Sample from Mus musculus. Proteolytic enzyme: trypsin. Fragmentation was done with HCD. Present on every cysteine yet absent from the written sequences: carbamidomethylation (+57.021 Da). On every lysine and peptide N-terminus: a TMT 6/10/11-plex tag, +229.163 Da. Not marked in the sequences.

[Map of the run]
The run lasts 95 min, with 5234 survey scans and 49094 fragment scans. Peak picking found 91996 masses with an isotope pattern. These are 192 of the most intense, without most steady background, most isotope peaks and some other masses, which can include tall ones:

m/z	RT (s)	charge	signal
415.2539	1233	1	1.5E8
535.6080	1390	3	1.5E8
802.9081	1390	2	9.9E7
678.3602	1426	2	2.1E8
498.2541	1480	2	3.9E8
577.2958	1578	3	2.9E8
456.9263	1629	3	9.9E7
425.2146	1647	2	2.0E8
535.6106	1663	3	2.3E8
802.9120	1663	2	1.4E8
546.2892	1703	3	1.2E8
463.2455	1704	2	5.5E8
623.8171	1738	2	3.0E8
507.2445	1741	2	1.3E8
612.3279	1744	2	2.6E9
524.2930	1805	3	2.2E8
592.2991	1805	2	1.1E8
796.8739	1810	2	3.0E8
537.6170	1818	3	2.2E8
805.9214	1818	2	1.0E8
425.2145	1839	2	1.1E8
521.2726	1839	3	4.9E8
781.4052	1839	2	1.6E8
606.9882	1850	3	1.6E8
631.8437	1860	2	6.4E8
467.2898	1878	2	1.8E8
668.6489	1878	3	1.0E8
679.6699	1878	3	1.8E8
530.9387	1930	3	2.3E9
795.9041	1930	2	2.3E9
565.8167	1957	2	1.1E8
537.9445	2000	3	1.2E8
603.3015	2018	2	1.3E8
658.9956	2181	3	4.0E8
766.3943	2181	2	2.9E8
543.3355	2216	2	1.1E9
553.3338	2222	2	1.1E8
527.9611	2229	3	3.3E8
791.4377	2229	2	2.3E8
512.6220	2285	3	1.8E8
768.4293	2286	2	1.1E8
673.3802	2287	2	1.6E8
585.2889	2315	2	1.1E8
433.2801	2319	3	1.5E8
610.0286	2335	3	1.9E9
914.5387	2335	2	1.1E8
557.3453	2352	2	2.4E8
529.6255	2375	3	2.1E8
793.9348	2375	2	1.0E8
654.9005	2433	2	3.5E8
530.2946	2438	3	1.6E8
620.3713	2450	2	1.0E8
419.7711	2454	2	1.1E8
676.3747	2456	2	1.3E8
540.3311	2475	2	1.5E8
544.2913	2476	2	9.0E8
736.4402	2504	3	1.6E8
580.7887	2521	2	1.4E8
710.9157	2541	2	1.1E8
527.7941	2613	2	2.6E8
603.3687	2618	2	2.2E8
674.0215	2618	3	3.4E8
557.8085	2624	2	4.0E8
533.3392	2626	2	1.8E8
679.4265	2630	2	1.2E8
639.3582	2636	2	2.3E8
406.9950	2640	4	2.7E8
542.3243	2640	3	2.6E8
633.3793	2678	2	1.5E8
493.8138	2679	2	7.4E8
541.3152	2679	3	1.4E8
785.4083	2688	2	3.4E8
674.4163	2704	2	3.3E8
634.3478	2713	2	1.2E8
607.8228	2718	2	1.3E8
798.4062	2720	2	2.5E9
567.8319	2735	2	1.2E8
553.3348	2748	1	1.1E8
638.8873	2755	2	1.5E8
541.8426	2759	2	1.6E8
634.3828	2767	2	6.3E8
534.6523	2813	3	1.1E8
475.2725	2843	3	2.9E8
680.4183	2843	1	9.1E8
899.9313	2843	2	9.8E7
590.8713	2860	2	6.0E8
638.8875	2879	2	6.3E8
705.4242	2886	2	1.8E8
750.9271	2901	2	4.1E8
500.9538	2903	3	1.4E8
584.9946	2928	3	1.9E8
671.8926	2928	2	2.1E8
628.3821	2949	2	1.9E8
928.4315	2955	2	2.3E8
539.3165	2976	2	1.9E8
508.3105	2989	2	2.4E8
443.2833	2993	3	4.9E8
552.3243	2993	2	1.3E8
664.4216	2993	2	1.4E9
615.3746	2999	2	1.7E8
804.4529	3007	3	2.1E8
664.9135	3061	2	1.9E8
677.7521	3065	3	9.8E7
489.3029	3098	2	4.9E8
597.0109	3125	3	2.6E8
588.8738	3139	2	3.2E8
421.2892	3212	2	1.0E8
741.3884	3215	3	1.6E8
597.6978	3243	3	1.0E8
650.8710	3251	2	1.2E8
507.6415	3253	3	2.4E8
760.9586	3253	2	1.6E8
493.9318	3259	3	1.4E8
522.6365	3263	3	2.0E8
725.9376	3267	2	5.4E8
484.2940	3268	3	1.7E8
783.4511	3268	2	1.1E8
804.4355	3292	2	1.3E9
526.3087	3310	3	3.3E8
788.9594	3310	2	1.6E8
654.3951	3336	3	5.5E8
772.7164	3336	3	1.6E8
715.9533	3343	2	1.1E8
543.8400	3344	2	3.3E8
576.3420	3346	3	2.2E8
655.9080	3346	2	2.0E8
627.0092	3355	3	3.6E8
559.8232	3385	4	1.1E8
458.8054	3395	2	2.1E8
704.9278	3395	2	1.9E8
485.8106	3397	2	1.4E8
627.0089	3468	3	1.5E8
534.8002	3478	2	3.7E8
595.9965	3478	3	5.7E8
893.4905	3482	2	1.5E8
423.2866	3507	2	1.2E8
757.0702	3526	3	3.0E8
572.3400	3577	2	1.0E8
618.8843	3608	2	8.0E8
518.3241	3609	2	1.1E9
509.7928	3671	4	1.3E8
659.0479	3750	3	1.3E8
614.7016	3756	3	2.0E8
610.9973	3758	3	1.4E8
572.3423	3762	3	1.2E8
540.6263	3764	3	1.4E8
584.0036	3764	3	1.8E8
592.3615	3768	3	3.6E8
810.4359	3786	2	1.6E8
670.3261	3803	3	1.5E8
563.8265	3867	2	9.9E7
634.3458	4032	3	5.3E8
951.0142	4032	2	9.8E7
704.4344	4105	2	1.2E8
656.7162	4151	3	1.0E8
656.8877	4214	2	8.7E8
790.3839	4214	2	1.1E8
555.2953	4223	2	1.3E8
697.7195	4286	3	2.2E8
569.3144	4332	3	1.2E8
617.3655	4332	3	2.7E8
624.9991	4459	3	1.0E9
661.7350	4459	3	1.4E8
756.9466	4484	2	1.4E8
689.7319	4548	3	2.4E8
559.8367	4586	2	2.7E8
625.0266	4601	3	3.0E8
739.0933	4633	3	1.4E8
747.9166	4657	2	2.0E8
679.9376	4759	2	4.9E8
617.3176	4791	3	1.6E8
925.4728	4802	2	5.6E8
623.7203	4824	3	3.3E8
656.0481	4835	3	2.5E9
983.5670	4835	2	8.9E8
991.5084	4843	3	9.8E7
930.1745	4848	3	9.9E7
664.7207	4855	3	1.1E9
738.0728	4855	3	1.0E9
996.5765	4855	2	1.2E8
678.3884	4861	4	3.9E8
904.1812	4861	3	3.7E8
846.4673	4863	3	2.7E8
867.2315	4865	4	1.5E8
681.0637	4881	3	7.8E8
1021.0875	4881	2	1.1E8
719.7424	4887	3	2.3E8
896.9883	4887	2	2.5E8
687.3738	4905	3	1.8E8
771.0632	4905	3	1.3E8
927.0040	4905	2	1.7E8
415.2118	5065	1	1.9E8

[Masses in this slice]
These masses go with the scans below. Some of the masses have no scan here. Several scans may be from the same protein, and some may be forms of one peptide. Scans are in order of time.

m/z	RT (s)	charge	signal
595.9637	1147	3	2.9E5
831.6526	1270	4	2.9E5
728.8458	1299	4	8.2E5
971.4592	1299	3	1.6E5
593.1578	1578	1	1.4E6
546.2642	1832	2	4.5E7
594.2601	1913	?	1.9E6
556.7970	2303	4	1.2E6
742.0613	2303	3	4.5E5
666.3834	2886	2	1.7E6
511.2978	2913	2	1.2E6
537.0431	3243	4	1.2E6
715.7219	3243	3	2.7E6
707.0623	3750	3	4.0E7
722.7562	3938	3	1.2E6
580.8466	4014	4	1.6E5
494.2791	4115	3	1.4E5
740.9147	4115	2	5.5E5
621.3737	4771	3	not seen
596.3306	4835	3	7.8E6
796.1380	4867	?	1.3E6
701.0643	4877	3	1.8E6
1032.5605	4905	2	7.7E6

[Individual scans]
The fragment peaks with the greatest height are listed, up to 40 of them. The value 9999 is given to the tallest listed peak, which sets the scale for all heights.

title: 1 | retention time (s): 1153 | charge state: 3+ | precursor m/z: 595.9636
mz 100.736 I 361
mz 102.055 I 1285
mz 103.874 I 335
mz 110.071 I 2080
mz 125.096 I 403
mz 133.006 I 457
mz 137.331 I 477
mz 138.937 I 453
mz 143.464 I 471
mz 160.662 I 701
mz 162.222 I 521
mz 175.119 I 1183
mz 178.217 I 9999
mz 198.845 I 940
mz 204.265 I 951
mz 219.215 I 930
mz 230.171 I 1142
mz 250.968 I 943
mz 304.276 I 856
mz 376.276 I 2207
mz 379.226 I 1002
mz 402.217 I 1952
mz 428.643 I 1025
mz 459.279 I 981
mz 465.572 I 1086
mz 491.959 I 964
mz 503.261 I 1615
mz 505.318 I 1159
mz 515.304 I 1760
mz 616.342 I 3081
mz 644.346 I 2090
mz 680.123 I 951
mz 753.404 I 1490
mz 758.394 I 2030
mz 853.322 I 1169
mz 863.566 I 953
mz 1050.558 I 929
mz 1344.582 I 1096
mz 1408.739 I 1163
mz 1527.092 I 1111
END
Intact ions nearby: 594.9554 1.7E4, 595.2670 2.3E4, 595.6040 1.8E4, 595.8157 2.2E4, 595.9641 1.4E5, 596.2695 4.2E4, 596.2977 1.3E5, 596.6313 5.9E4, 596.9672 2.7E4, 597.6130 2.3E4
Match: GDLENQM[Oxidation]HIAEQR
Chance of being right: 99%
Annotated peaks:
mz,ion
102.055,imm(E)
110.071,imm(H)
175.119,y(1)
230.171,whole tag
402.217,b(2)
503.261,y(4)
515.304,b(3)
616.342,y(5)
644.346,b(4)
753.404,y(6)
758.394,b(5)

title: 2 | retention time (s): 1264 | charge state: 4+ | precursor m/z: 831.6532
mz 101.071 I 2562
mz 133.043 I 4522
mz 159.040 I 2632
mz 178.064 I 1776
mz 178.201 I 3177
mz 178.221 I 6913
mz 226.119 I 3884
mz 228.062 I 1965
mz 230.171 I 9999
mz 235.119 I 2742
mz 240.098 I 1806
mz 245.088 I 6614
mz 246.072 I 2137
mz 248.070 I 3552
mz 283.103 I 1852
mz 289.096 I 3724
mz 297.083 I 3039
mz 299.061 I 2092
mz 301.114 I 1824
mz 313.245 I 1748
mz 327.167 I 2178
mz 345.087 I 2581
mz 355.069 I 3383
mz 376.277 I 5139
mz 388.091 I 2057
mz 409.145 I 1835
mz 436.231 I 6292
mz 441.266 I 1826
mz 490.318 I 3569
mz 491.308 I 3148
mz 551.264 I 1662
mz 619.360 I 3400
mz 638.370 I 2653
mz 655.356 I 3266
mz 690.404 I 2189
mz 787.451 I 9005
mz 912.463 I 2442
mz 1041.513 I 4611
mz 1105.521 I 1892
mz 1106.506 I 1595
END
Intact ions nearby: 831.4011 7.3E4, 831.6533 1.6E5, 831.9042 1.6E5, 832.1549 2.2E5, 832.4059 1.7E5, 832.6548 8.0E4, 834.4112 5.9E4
Match: M[Oxidation]QVDQEEPHTEEQQQQPQTPAENK
Chance of being right: 90%
Annotated peaks:
mz,ion
101.071,imm(Q)
230.171,whole tag
376.277,y(1)
441.266,b(2)-CH4SO
490.318,y(2)
619.360,y(3)
690.404,y(4)
787.451,y(5)
912.463,b(6)-CH4SO
1105.521,b(7)

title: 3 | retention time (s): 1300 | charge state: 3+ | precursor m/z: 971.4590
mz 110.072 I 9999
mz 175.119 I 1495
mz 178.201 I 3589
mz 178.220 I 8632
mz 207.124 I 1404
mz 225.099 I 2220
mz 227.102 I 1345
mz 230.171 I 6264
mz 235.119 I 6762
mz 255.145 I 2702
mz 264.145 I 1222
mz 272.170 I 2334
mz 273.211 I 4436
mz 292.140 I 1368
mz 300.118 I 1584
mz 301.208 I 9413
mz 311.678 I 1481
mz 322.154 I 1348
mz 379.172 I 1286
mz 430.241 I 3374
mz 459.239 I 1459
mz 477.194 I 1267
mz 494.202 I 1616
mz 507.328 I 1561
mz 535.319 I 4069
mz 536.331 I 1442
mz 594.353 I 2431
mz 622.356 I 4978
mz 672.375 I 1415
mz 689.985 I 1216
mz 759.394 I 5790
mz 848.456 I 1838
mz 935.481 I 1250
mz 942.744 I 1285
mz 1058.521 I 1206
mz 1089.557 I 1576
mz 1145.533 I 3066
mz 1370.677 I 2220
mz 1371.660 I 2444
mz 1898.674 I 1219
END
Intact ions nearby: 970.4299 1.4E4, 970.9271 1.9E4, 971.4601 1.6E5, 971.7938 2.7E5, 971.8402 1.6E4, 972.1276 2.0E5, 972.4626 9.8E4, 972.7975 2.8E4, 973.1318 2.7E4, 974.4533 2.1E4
Match: APHSPESPGHSDNPQSSPDSLEASPR
Chance of being right: 99%
Annotated peaks:
mz,ion
110.072,imm(H)
175.119,y(1)
207.124,internal-PH-CO
225.099,internal-HS
227.102,internal-PE
230.171,whole tag
235.119,internal-PH
255.145,y(2)-NH3
272.170,y(2)
273.211,a(1)
292.140,internal-PGH
300.118,internal-SPD
301.208,b(1)
311.678,b(4) 2+
322.154,internal-PHS
379.172,internal-SPGH
430.241,y(4)
459.239,b(7)-H2O 2+
494.202,internal-PGHSD
507.328,a(3)
535.319,b(3)
594.353,a(4)
622.356,b(4)
672.375,y(6)
759.394,y(7)
848.456,b(6)
935.481,b(7)
1058.521,y(10)
1089.557,b(9)
1145.533,y(11)
1370.677,y(13)

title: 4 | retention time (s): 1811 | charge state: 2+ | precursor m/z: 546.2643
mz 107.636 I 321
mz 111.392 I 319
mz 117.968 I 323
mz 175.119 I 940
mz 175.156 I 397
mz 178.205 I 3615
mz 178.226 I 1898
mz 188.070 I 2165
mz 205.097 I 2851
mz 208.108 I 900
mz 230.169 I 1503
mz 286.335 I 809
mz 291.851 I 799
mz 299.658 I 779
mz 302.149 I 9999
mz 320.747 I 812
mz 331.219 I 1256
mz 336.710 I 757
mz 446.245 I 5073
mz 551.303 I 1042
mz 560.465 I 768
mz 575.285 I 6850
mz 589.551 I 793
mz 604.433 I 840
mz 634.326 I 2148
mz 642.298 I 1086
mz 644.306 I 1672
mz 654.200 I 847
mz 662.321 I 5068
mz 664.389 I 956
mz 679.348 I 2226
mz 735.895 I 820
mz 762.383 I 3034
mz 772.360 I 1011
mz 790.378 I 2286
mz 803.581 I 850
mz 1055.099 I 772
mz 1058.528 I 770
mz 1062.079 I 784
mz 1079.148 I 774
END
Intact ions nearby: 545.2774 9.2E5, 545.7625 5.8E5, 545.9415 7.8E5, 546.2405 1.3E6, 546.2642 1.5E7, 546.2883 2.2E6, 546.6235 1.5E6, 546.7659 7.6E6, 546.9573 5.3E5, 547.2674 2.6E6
Match: TDESQPW
Chance of being right: 99%
Annotated peaks:
mz,ion
205.097,y(1)
230.169,whole tag
302.149,y(2)
331.219,b(1)
446.245,b(2)
575.285,b(3)
634.326,a(4)
644.306,b(4)-H2O
662.321,b(4)
762.383,a(5)
772.360,b(5)-H2O
790.378,b(5)

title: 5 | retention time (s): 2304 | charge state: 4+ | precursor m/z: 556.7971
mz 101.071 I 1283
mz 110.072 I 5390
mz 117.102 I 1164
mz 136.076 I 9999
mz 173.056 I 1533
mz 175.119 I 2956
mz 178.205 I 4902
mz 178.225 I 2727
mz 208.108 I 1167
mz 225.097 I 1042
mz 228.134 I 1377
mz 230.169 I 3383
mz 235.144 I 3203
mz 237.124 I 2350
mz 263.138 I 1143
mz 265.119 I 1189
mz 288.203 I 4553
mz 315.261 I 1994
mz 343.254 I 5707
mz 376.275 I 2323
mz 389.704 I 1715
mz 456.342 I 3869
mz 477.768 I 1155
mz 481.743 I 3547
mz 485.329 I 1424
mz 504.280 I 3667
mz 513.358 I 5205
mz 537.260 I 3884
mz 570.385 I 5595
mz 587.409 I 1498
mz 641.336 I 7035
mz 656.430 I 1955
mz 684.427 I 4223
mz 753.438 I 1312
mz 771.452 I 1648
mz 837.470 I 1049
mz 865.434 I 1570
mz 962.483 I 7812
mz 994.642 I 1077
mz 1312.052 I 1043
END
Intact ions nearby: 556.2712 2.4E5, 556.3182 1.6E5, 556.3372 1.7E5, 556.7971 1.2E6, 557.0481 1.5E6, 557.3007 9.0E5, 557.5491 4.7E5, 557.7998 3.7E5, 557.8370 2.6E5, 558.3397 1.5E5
Match: LLGGNSTYVQPSHHSEIR
Chance of being right: 99%
Annotated peaks:
mz,ion
101.071,imm(Q)
110.072,imm(H)
136.076,imm(Y)
175.119,y(1)
225.097,internal-SH
228.134,internal-VQ
230.169,whole tag
235.144,internal-YV-CO
237.124,internal-TY-CO
263.138,internal-YV
265.119,internal-TY
288.203,y(2)
315.261,a(1)
343.254,b(1)
389.704,y(6) 2+
456.342,b(2)
481.743,y(8) 2+
504.280,y(4)
513.358,b(3)
537.260,y(9)-NH3 2+
570.385,b(4)
641.336,y(5)
656.430,a(5)
684.427,b(5)
753.438,b(6)-H2O
771.452,b(6)
865.434,y(7)
962.483,y(8)

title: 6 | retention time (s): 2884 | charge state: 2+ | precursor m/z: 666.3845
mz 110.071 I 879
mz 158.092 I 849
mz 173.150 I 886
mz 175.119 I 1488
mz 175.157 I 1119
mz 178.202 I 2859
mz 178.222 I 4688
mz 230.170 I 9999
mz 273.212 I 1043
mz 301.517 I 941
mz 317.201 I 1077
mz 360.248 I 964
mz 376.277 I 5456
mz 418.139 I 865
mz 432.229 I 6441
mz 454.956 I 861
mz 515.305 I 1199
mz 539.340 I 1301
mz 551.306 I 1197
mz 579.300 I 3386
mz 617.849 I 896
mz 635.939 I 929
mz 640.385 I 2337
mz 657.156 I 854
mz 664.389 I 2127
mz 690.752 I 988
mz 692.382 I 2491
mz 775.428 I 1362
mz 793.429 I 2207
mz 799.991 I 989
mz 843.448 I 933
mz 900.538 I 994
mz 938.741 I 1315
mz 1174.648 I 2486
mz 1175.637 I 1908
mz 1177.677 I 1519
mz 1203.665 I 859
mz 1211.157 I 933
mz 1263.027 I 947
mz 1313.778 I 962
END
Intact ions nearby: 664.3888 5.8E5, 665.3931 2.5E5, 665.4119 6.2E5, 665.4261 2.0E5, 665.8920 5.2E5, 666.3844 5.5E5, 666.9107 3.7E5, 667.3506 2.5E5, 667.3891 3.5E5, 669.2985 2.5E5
Match: SDFLTYK
Chance of being right: 99%
Annotated peaks:
mz,ion
230.170,whole tag
317.201,b(1)
376.277,y(1)
432.229,b(2)
539.340,y(2)
551.306,a(3)
579.300,b(3)
640.385,y(3)
664.389,a(4)
692.382,b(4)
793.429,b(5)
900.538,y(5)

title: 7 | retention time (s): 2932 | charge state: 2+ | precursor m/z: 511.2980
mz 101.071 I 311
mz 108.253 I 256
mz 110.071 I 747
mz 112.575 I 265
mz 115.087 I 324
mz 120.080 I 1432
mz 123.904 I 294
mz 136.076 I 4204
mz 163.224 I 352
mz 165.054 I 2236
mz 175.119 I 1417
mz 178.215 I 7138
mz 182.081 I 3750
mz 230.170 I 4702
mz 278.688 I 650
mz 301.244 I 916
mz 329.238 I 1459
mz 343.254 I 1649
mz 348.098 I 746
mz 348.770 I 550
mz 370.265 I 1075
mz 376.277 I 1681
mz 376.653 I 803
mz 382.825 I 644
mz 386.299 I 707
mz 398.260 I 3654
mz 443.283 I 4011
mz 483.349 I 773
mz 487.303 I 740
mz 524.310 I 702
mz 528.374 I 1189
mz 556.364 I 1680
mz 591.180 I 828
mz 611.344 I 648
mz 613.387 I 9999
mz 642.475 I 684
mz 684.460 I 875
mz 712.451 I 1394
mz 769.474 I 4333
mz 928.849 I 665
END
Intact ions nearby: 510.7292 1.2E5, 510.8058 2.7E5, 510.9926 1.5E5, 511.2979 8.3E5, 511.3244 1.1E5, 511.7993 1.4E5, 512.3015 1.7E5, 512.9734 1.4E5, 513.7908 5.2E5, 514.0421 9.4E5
Match: VNLGVGAY
Chance of being right: 99%
Annotated peaks:
mz,ion
136.076,imm(Y)
182.081,y(1)
230.170,whole tag
301.244,a(1)
329.238,b(1)
443.283,b(2)
528.374,a(3)
556.364,b(3)
613.387,b(4)
684.460,a(5)
712.451,b(5)
769.474,b(6)

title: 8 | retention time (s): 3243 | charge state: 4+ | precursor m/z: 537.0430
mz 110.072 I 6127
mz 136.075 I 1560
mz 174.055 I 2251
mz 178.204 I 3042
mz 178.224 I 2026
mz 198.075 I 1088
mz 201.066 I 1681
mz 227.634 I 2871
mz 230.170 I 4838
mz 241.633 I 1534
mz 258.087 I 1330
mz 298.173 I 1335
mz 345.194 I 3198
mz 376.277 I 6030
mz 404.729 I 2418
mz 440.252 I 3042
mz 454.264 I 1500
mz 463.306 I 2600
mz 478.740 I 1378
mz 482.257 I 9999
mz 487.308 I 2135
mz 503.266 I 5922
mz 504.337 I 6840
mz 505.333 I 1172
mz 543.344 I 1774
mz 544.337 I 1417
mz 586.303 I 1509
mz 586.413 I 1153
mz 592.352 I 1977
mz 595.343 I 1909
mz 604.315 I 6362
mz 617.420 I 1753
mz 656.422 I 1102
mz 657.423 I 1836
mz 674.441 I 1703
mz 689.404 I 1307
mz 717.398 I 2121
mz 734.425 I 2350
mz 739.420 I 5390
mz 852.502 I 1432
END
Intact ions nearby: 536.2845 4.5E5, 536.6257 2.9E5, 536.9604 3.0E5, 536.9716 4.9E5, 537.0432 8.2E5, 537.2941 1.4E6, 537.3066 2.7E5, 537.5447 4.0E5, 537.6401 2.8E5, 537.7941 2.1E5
Match: DHLVNAYNHLFESK
Chance of being right: 99%
Annotated peaks:
mz,ion
110.072,imm(H)
136.075,imm(Y)
230.170,whole tag
241.633,b(2) 2+
298.173,b(3) 2+
345.194,b(1)
376.277,y(1)
404.729,b(5) 2+
440.252,b(6) 2+
454.264,a(2)
463.306,y(2)
482.257,b(2)
592.352,y(3)
595.343,b(3)
739.420,y(4)
852.502,y(5)

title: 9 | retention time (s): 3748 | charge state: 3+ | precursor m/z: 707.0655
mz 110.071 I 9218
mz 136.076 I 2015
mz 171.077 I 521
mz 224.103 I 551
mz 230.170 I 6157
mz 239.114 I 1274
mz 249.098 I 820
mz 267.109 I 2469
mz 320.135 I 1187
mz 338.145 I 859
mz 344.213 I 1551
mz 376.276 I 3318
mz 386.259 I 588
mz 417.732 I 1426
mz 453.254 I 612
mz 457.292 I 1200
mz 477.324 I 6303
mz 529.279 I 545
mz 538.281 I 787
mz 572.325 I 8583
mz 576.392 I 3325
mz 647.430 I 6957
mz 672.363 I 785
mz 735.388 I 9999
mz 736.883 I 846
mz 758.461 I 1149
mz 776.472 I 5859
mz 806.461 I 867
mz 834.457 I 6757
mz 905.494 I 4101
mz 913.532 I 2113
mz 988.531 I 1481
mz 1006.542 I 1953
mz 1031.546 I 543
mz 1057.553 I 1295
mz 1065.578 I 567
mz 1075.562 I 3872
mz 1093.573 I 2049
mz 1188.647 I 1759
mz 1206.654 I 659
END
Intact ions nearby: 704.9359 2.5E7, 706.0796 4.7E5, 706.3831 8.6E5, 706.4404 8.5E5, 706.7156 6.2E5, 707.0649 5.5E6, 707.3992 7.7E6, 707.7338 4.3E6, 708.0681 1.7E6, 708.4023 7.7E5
Match: NLDYVATSIHEAVTK
Chance of being right: 99%
Annotated peaks:
mz,ion
110.071,imm(H)
136.076,imm(Y)
230.170,whole tag
239.114,internal-HE-CO
249.098,internal-HE-H2O
267.109,internal-HE
320.135,internal-HEA-H2O
338.145,internal-HEA
344.213,b(1)
376.276,y(1)
477.324,y(2)
572.325,b(3)
576.392,y(3)
647.430,y(4)
672.363,b(10) 2+
735.388,b(4)
736.883,b(11) 2+
758.461,y(5)-H2O
776.472,y(5)
806.461,a(5)
834.457,b(5)
905.494,b(6)
913.532,y(6)
988.531,b(7)-H2O
1006.542,b(7)
1065.578,a(8)
1075.562,b(8)-H2O
1093.573,b(8)
1188.647,b(9)-H2O
1206.654,b(9)

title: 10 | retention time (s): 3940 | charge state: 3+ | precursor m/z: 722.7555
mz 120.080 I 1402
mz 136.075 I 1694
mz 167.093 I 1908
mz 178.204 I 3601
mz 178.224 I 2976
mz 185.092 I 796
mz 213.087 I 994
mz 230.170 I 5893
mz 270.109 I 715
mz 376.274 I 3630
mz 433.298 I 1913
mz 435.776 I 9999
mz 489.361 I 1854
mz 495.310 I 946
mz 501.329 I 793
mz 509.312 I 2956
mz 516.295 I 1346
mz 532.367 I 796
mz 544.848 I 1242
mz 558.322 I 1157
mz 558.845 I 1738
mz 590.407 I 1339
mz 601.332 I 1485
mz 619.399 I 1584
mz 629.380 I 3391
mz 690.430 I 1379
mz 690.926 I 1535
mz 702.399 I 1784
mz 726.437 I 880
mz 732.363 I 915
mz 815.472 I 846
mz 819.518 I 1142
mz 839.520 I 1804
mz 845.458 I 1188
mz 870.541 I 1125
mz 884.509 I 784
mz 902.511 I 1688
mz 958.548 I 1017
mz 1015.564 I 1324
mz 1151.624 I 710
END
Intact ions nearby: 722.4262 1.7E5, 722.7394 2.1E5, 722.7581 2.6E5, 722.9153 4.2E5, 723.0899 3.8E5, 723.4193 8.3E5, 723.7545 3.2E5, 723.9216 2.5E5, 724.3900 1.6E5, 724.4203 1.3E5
Match: AQSLPLPSLAGPDASVGK
Chance of being right: 99%
Annotated peaks:
mz,ion
230.170,whole tag
270.109,internal-GPD
376.274,y(1)
433.298,y(2)
516.295,b(3)
532.367,y(3)
619.399,y(4)
629.380,b(4)
690.430,y(5)
726.437,b(5)
839.520,b(6)
884.509,y(7)-H2O
902.511,y(7)

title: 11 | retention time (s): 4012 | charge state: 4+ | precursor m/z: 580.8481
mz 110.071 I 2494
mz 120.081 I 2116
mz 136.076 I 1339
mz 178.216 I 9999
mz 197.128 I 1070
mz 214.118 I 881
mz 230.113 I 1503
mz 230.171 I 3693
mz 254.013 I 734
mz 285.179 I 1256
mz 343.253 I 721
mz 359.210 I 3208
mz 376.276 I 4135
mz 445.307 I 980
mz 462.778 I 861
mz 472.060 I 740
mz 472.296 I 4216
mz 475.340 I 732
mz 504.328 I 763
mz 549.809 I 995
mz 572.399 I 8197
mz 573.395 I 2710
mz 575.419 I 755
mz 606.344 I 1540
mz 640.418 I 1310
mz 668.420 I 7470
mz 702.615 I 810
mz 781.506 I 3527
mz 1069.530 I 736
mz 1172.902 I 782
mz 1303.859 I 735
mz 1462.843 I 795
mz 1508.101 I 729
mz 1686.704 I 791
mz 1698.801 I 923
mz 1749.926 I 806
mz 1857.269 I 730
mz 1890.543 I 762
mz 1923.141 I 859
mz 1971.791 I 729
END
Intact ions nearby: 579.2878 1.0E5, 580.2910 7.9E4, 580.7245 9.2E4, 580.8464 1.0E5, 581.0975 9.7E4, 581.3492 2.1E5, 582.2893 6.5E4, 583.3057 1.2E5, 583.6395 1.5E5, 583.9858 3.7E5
Match: EIPVLVTQISSTNHPVK
Chance of being right: 99%
Annotated peaks:
mz,ion
110.071,imm(H)
197.128,internal-PV
230.113,internal-TQ
230.171,whole tag
359.210,b(1)
376.276,y(1)
462.778,y(6) 2+
472.296,b(2)
475.340,y(2)
549.809,y(8) 2+
572.399,y(3)
606.344,y(9) 2+
668.420,b(4)
781.506,b(5)

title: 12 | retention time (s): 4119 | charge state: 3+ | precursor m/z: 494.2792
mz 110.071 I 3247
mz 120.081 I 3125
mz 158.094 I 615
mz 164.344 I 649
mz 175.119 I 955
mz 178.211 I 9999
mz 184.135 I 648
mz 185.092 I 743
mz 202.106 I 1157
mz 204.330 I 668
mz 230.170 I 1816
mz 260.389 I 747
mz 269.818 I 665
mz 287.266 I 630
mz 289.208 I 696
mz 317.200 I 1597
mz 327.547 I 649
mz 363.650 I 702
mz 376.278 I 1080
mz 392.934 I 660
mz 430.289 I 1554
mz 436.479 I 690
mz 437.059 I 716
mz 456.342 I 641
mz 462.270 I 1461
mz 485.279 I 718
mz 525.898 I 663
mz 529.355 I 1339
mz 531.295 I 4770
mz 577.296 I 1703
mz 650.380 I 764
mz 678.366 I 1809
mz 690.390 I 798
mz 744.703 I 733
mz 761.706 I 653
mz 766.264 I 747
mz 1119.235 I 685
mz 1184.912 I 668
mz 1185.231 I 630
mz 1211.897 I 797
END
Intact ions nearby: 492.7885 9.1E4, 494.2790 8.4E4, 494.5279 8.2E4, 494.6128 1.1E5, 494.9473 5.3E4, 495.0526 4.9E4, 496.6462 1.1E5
Match: SVDFLLDSSLR
Chance of being right: 99%
Annotated peaks:
mz,ion
120.081,imm(F)
158.094,y(1)-NH3
175.119,y(1)
230.170,whole tag
289.208,a(1)
317.200,b(1)
462.270,y(4)
531.295,b(3)
577.296,y(5)
678.366,b(4)
690.390,y(6)

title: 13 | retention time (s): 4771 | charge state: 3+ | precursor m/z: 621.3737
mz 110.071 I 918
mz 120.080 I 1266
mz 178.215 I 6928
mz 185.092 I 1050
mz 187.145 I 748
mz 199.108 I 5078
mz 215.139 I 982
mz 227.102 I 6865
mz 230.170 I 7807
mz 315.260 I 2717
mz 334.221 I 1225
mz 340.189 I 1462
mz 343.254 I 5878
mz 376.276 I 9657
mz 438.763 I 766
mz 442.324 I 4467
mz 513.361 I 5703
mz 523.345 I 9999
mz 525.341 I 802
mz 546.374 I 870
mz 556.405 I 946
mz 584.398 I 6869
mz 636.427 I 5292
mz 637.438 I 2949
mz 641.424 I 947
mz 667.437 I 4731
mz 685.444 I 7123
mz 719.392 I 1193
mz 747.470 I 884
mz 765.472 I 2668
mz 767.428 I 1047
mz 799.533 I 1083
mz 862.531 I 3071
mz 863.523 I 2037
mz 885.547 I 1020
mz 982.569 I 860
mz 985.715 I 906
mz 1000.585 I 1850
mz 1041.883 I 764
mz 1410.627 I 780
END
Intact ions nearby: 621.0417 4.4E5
Match: IVAATLSDPELFK
Chance of being right: 99%
Annotated peaks:
mz,ion
120.080,imm(F)
187.145,internal-TL-CO
199.108,internal-PE-CO
215.139,internal-TL
227.102,internal-PE
230.170,whole tag
315.260,a(1)
340.189,internal-PEL
343.254,b(1)
376.276,y(1)
442.324,b(2)
513.361,b(3)
523.345,y(2)
556.405,a(4)
584.398,b(4)
636.427,y(3)
667.437,b(5)-H2O
685.444,b(5)
765.472,y(4)
862.531,y(5)
982.569,b(8)-H2O
1000.585,b(8)

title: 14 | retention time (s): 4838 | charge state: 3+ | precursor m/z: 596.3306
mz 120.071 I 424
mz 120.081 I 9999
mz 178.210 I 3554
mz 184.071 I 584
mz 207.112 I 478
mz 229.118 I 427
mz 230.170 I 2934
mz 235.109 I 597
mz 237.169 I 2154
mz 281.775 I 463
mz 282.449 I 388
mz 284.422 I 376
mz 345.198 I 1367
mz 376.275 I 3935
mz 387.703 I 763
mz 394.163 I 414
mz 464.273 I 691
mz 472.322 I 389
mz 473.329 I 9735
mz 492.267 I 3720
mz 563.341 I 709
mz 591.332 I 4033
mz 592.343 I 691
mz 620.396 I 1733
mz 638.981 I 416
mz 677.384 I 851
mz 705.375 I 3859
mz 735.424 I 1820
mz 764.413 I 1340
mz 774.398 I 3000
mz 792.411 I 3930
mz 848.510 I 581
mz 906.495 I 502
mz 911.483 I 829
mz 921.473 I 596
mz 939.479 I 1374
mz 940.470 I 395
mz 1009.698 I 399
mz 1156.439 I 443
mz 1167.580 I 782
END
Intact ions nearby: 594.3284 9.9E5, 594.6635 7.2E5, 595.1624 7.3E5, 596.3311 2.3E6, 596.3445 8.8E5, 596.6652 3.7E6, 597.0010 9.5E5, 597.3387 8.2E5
Match: DFVNSFIDFPK
Chance of being right: 99%
Annotated peaks:
mz,ion
120.081,imm(F)
207.112,internal-SF-CO
229.118,internal-ID
230.170,whole tag
235.109,internal-SF
237.169,y(2) 2+
345.198,b(1)
376.275,y(1)
464.273,a(2)
473.329,y(2)
492.267,b(2)
563.341,a(3)
591.332,b(3)
620.396,y(3)
677.384,a(4)
705.375,b(4)
735.424,y(4)
764.413,a(5)
774.398,b(5)-H2O
792.411,b(5)
848.510,y(5)
911.483,a(6)
921.473,b(6)-H2O
939.479,b(6)
1167.580,b(8)

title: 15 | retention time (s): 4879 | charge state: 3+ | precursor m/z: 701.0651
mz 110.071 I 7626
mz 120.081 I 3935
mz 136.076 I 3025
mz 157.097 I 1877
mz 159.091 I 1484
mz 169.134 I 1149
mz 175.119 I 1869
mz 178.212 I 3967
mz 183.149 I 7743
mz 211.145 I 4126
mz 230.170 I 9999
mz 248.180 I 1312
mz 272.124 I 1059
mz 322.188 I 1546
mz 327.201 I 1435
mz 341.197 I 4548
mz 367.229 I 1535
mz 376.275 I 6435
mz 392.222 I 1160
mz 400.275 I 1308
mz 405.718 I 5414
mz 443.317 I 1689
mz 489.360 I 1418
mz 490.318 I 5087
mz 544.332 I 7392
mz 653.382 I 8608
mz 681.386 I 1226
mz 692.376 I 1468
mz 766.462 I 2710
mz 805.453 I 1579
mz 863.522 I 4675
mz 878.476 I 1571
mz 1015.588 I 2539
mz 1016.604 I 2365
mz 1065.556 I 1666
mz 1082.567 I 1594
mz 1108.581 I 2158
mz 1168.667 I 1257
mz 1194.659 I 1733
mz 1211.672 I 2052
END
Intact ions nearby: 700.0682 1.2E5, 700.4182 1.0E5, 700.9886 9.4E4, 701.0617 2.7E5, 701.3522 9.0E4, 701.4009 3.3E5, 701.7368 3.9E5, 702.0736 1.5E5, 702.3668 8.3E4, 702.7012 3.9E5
Match: SLNHEYLPILGLAEFR
Chance of being right: 90%
Annotated peaks:
mz,ion
110.071,imm(H)
120.081,imm(F)
136.076,imm(Y)
175.119,y(1)
230.170,whole tag
322.188,y(2)
341.197,b(4) 2+
405.718,b(5) 2+
544.332,b(3)
681.386,b(4)
692.376,y(6)
805.453,y(7)
1015.588,y(9)

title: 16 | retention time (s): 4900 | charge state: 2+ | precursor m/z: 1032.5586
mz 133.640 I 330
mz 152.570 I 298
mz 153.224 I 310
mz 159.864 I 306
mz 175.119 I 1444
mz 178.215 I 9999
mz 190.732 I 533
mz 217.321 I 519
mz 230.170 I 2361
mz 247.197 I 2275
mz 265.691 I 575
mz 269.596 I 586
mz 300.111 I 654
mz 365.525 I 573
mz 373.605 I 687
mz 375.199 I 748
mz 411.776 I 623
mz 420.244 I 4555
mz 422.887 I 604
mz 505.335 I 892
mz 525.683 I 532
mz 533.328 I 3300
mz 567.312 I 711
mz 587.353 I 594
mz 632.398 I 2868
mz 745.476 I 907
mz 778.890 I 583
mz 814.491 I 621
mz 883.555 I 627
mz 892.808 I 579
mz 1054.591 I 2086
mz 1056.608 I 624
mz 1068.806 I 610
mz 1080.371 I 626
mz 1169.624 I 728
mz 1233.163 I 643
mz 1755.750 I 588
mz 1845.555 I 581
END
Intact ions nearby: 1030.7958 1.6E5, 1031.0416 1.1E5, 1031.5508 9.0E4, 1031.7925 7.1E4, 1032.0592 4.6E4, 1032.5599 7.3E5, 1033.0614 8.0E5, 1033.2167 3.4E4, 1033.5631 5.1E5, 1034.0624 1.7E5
Match: no peptide assigned

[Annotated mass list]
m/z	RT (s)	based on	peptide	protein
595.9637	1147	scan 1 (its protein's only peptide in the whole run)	GDLENQM[Oxidation]HIAEQR	Arih2 (rests on one peptide)
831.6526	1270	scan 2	M[Oxidation]QVDQEEPHTEEQQQQPQTPAENK	Hspa4
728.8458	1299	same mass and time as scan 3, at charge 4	APHSPESPGHSDNPQSSPDSLEASPR	Perm1
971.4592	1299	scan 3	APHSPESPGHSDNPQSSPDSLEASPR	Perm1
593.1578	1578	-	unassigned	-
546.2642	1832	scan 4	TDESQPW	Got1
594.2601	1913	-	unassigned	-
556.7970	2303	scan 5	LLGGNSTYVQPSHHSEIR	Abhd11
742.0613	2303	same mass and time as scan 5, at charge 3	LLGGNSTYVQPSHHSEIR	Abhd11
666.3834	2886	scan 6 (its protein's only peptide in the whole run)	SDFLTYK	Ctsb (rests on one peptide)
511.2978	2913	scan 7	VNLGVGAY	Got1
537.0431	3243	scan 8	DHLVNAYNHLFESK	Fkbp3
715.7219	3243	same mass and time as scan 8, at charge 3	DHLVNAYNHLFESK	Fkbp3
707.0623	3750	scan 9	NLDYVATSIHEAVTK	Got1
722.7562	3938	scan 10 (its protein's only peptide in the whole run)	AQSLPLPSLAGPDASVGK	Sptb (rests on one peptide)
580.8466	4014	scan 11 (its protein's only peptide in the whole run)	EIPVLVTQISSTNHPVK	Plxdc2 (rests on one peptide)
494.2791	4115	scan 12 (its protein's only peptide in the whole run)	SVDFLLDSSLR	Mtfp1 (rests on one peptide)
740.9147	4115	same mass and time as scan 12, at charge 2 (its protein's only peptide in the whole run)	SVDFLLDSSLR	Mtfp1 (rests on one peptide)
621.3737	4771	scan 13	IVAATLSDPELFK	Got1
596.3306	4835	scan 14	DFVNSFIDFPK	Eci2
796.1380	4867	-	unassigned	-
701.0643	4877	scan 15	SLNHEYLPILGLAEFR	Got1
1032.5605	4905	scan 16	unassigned	-

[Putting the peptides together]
- Scans 4, 7, 9, 13 and 15: 5 peptides of Aspartate aminotransferase, cytoplasmic (Got1, P05201). These scans cover residues 34-41, 43-49, 66-81, 306-318 and 397-411 of its 413 residues.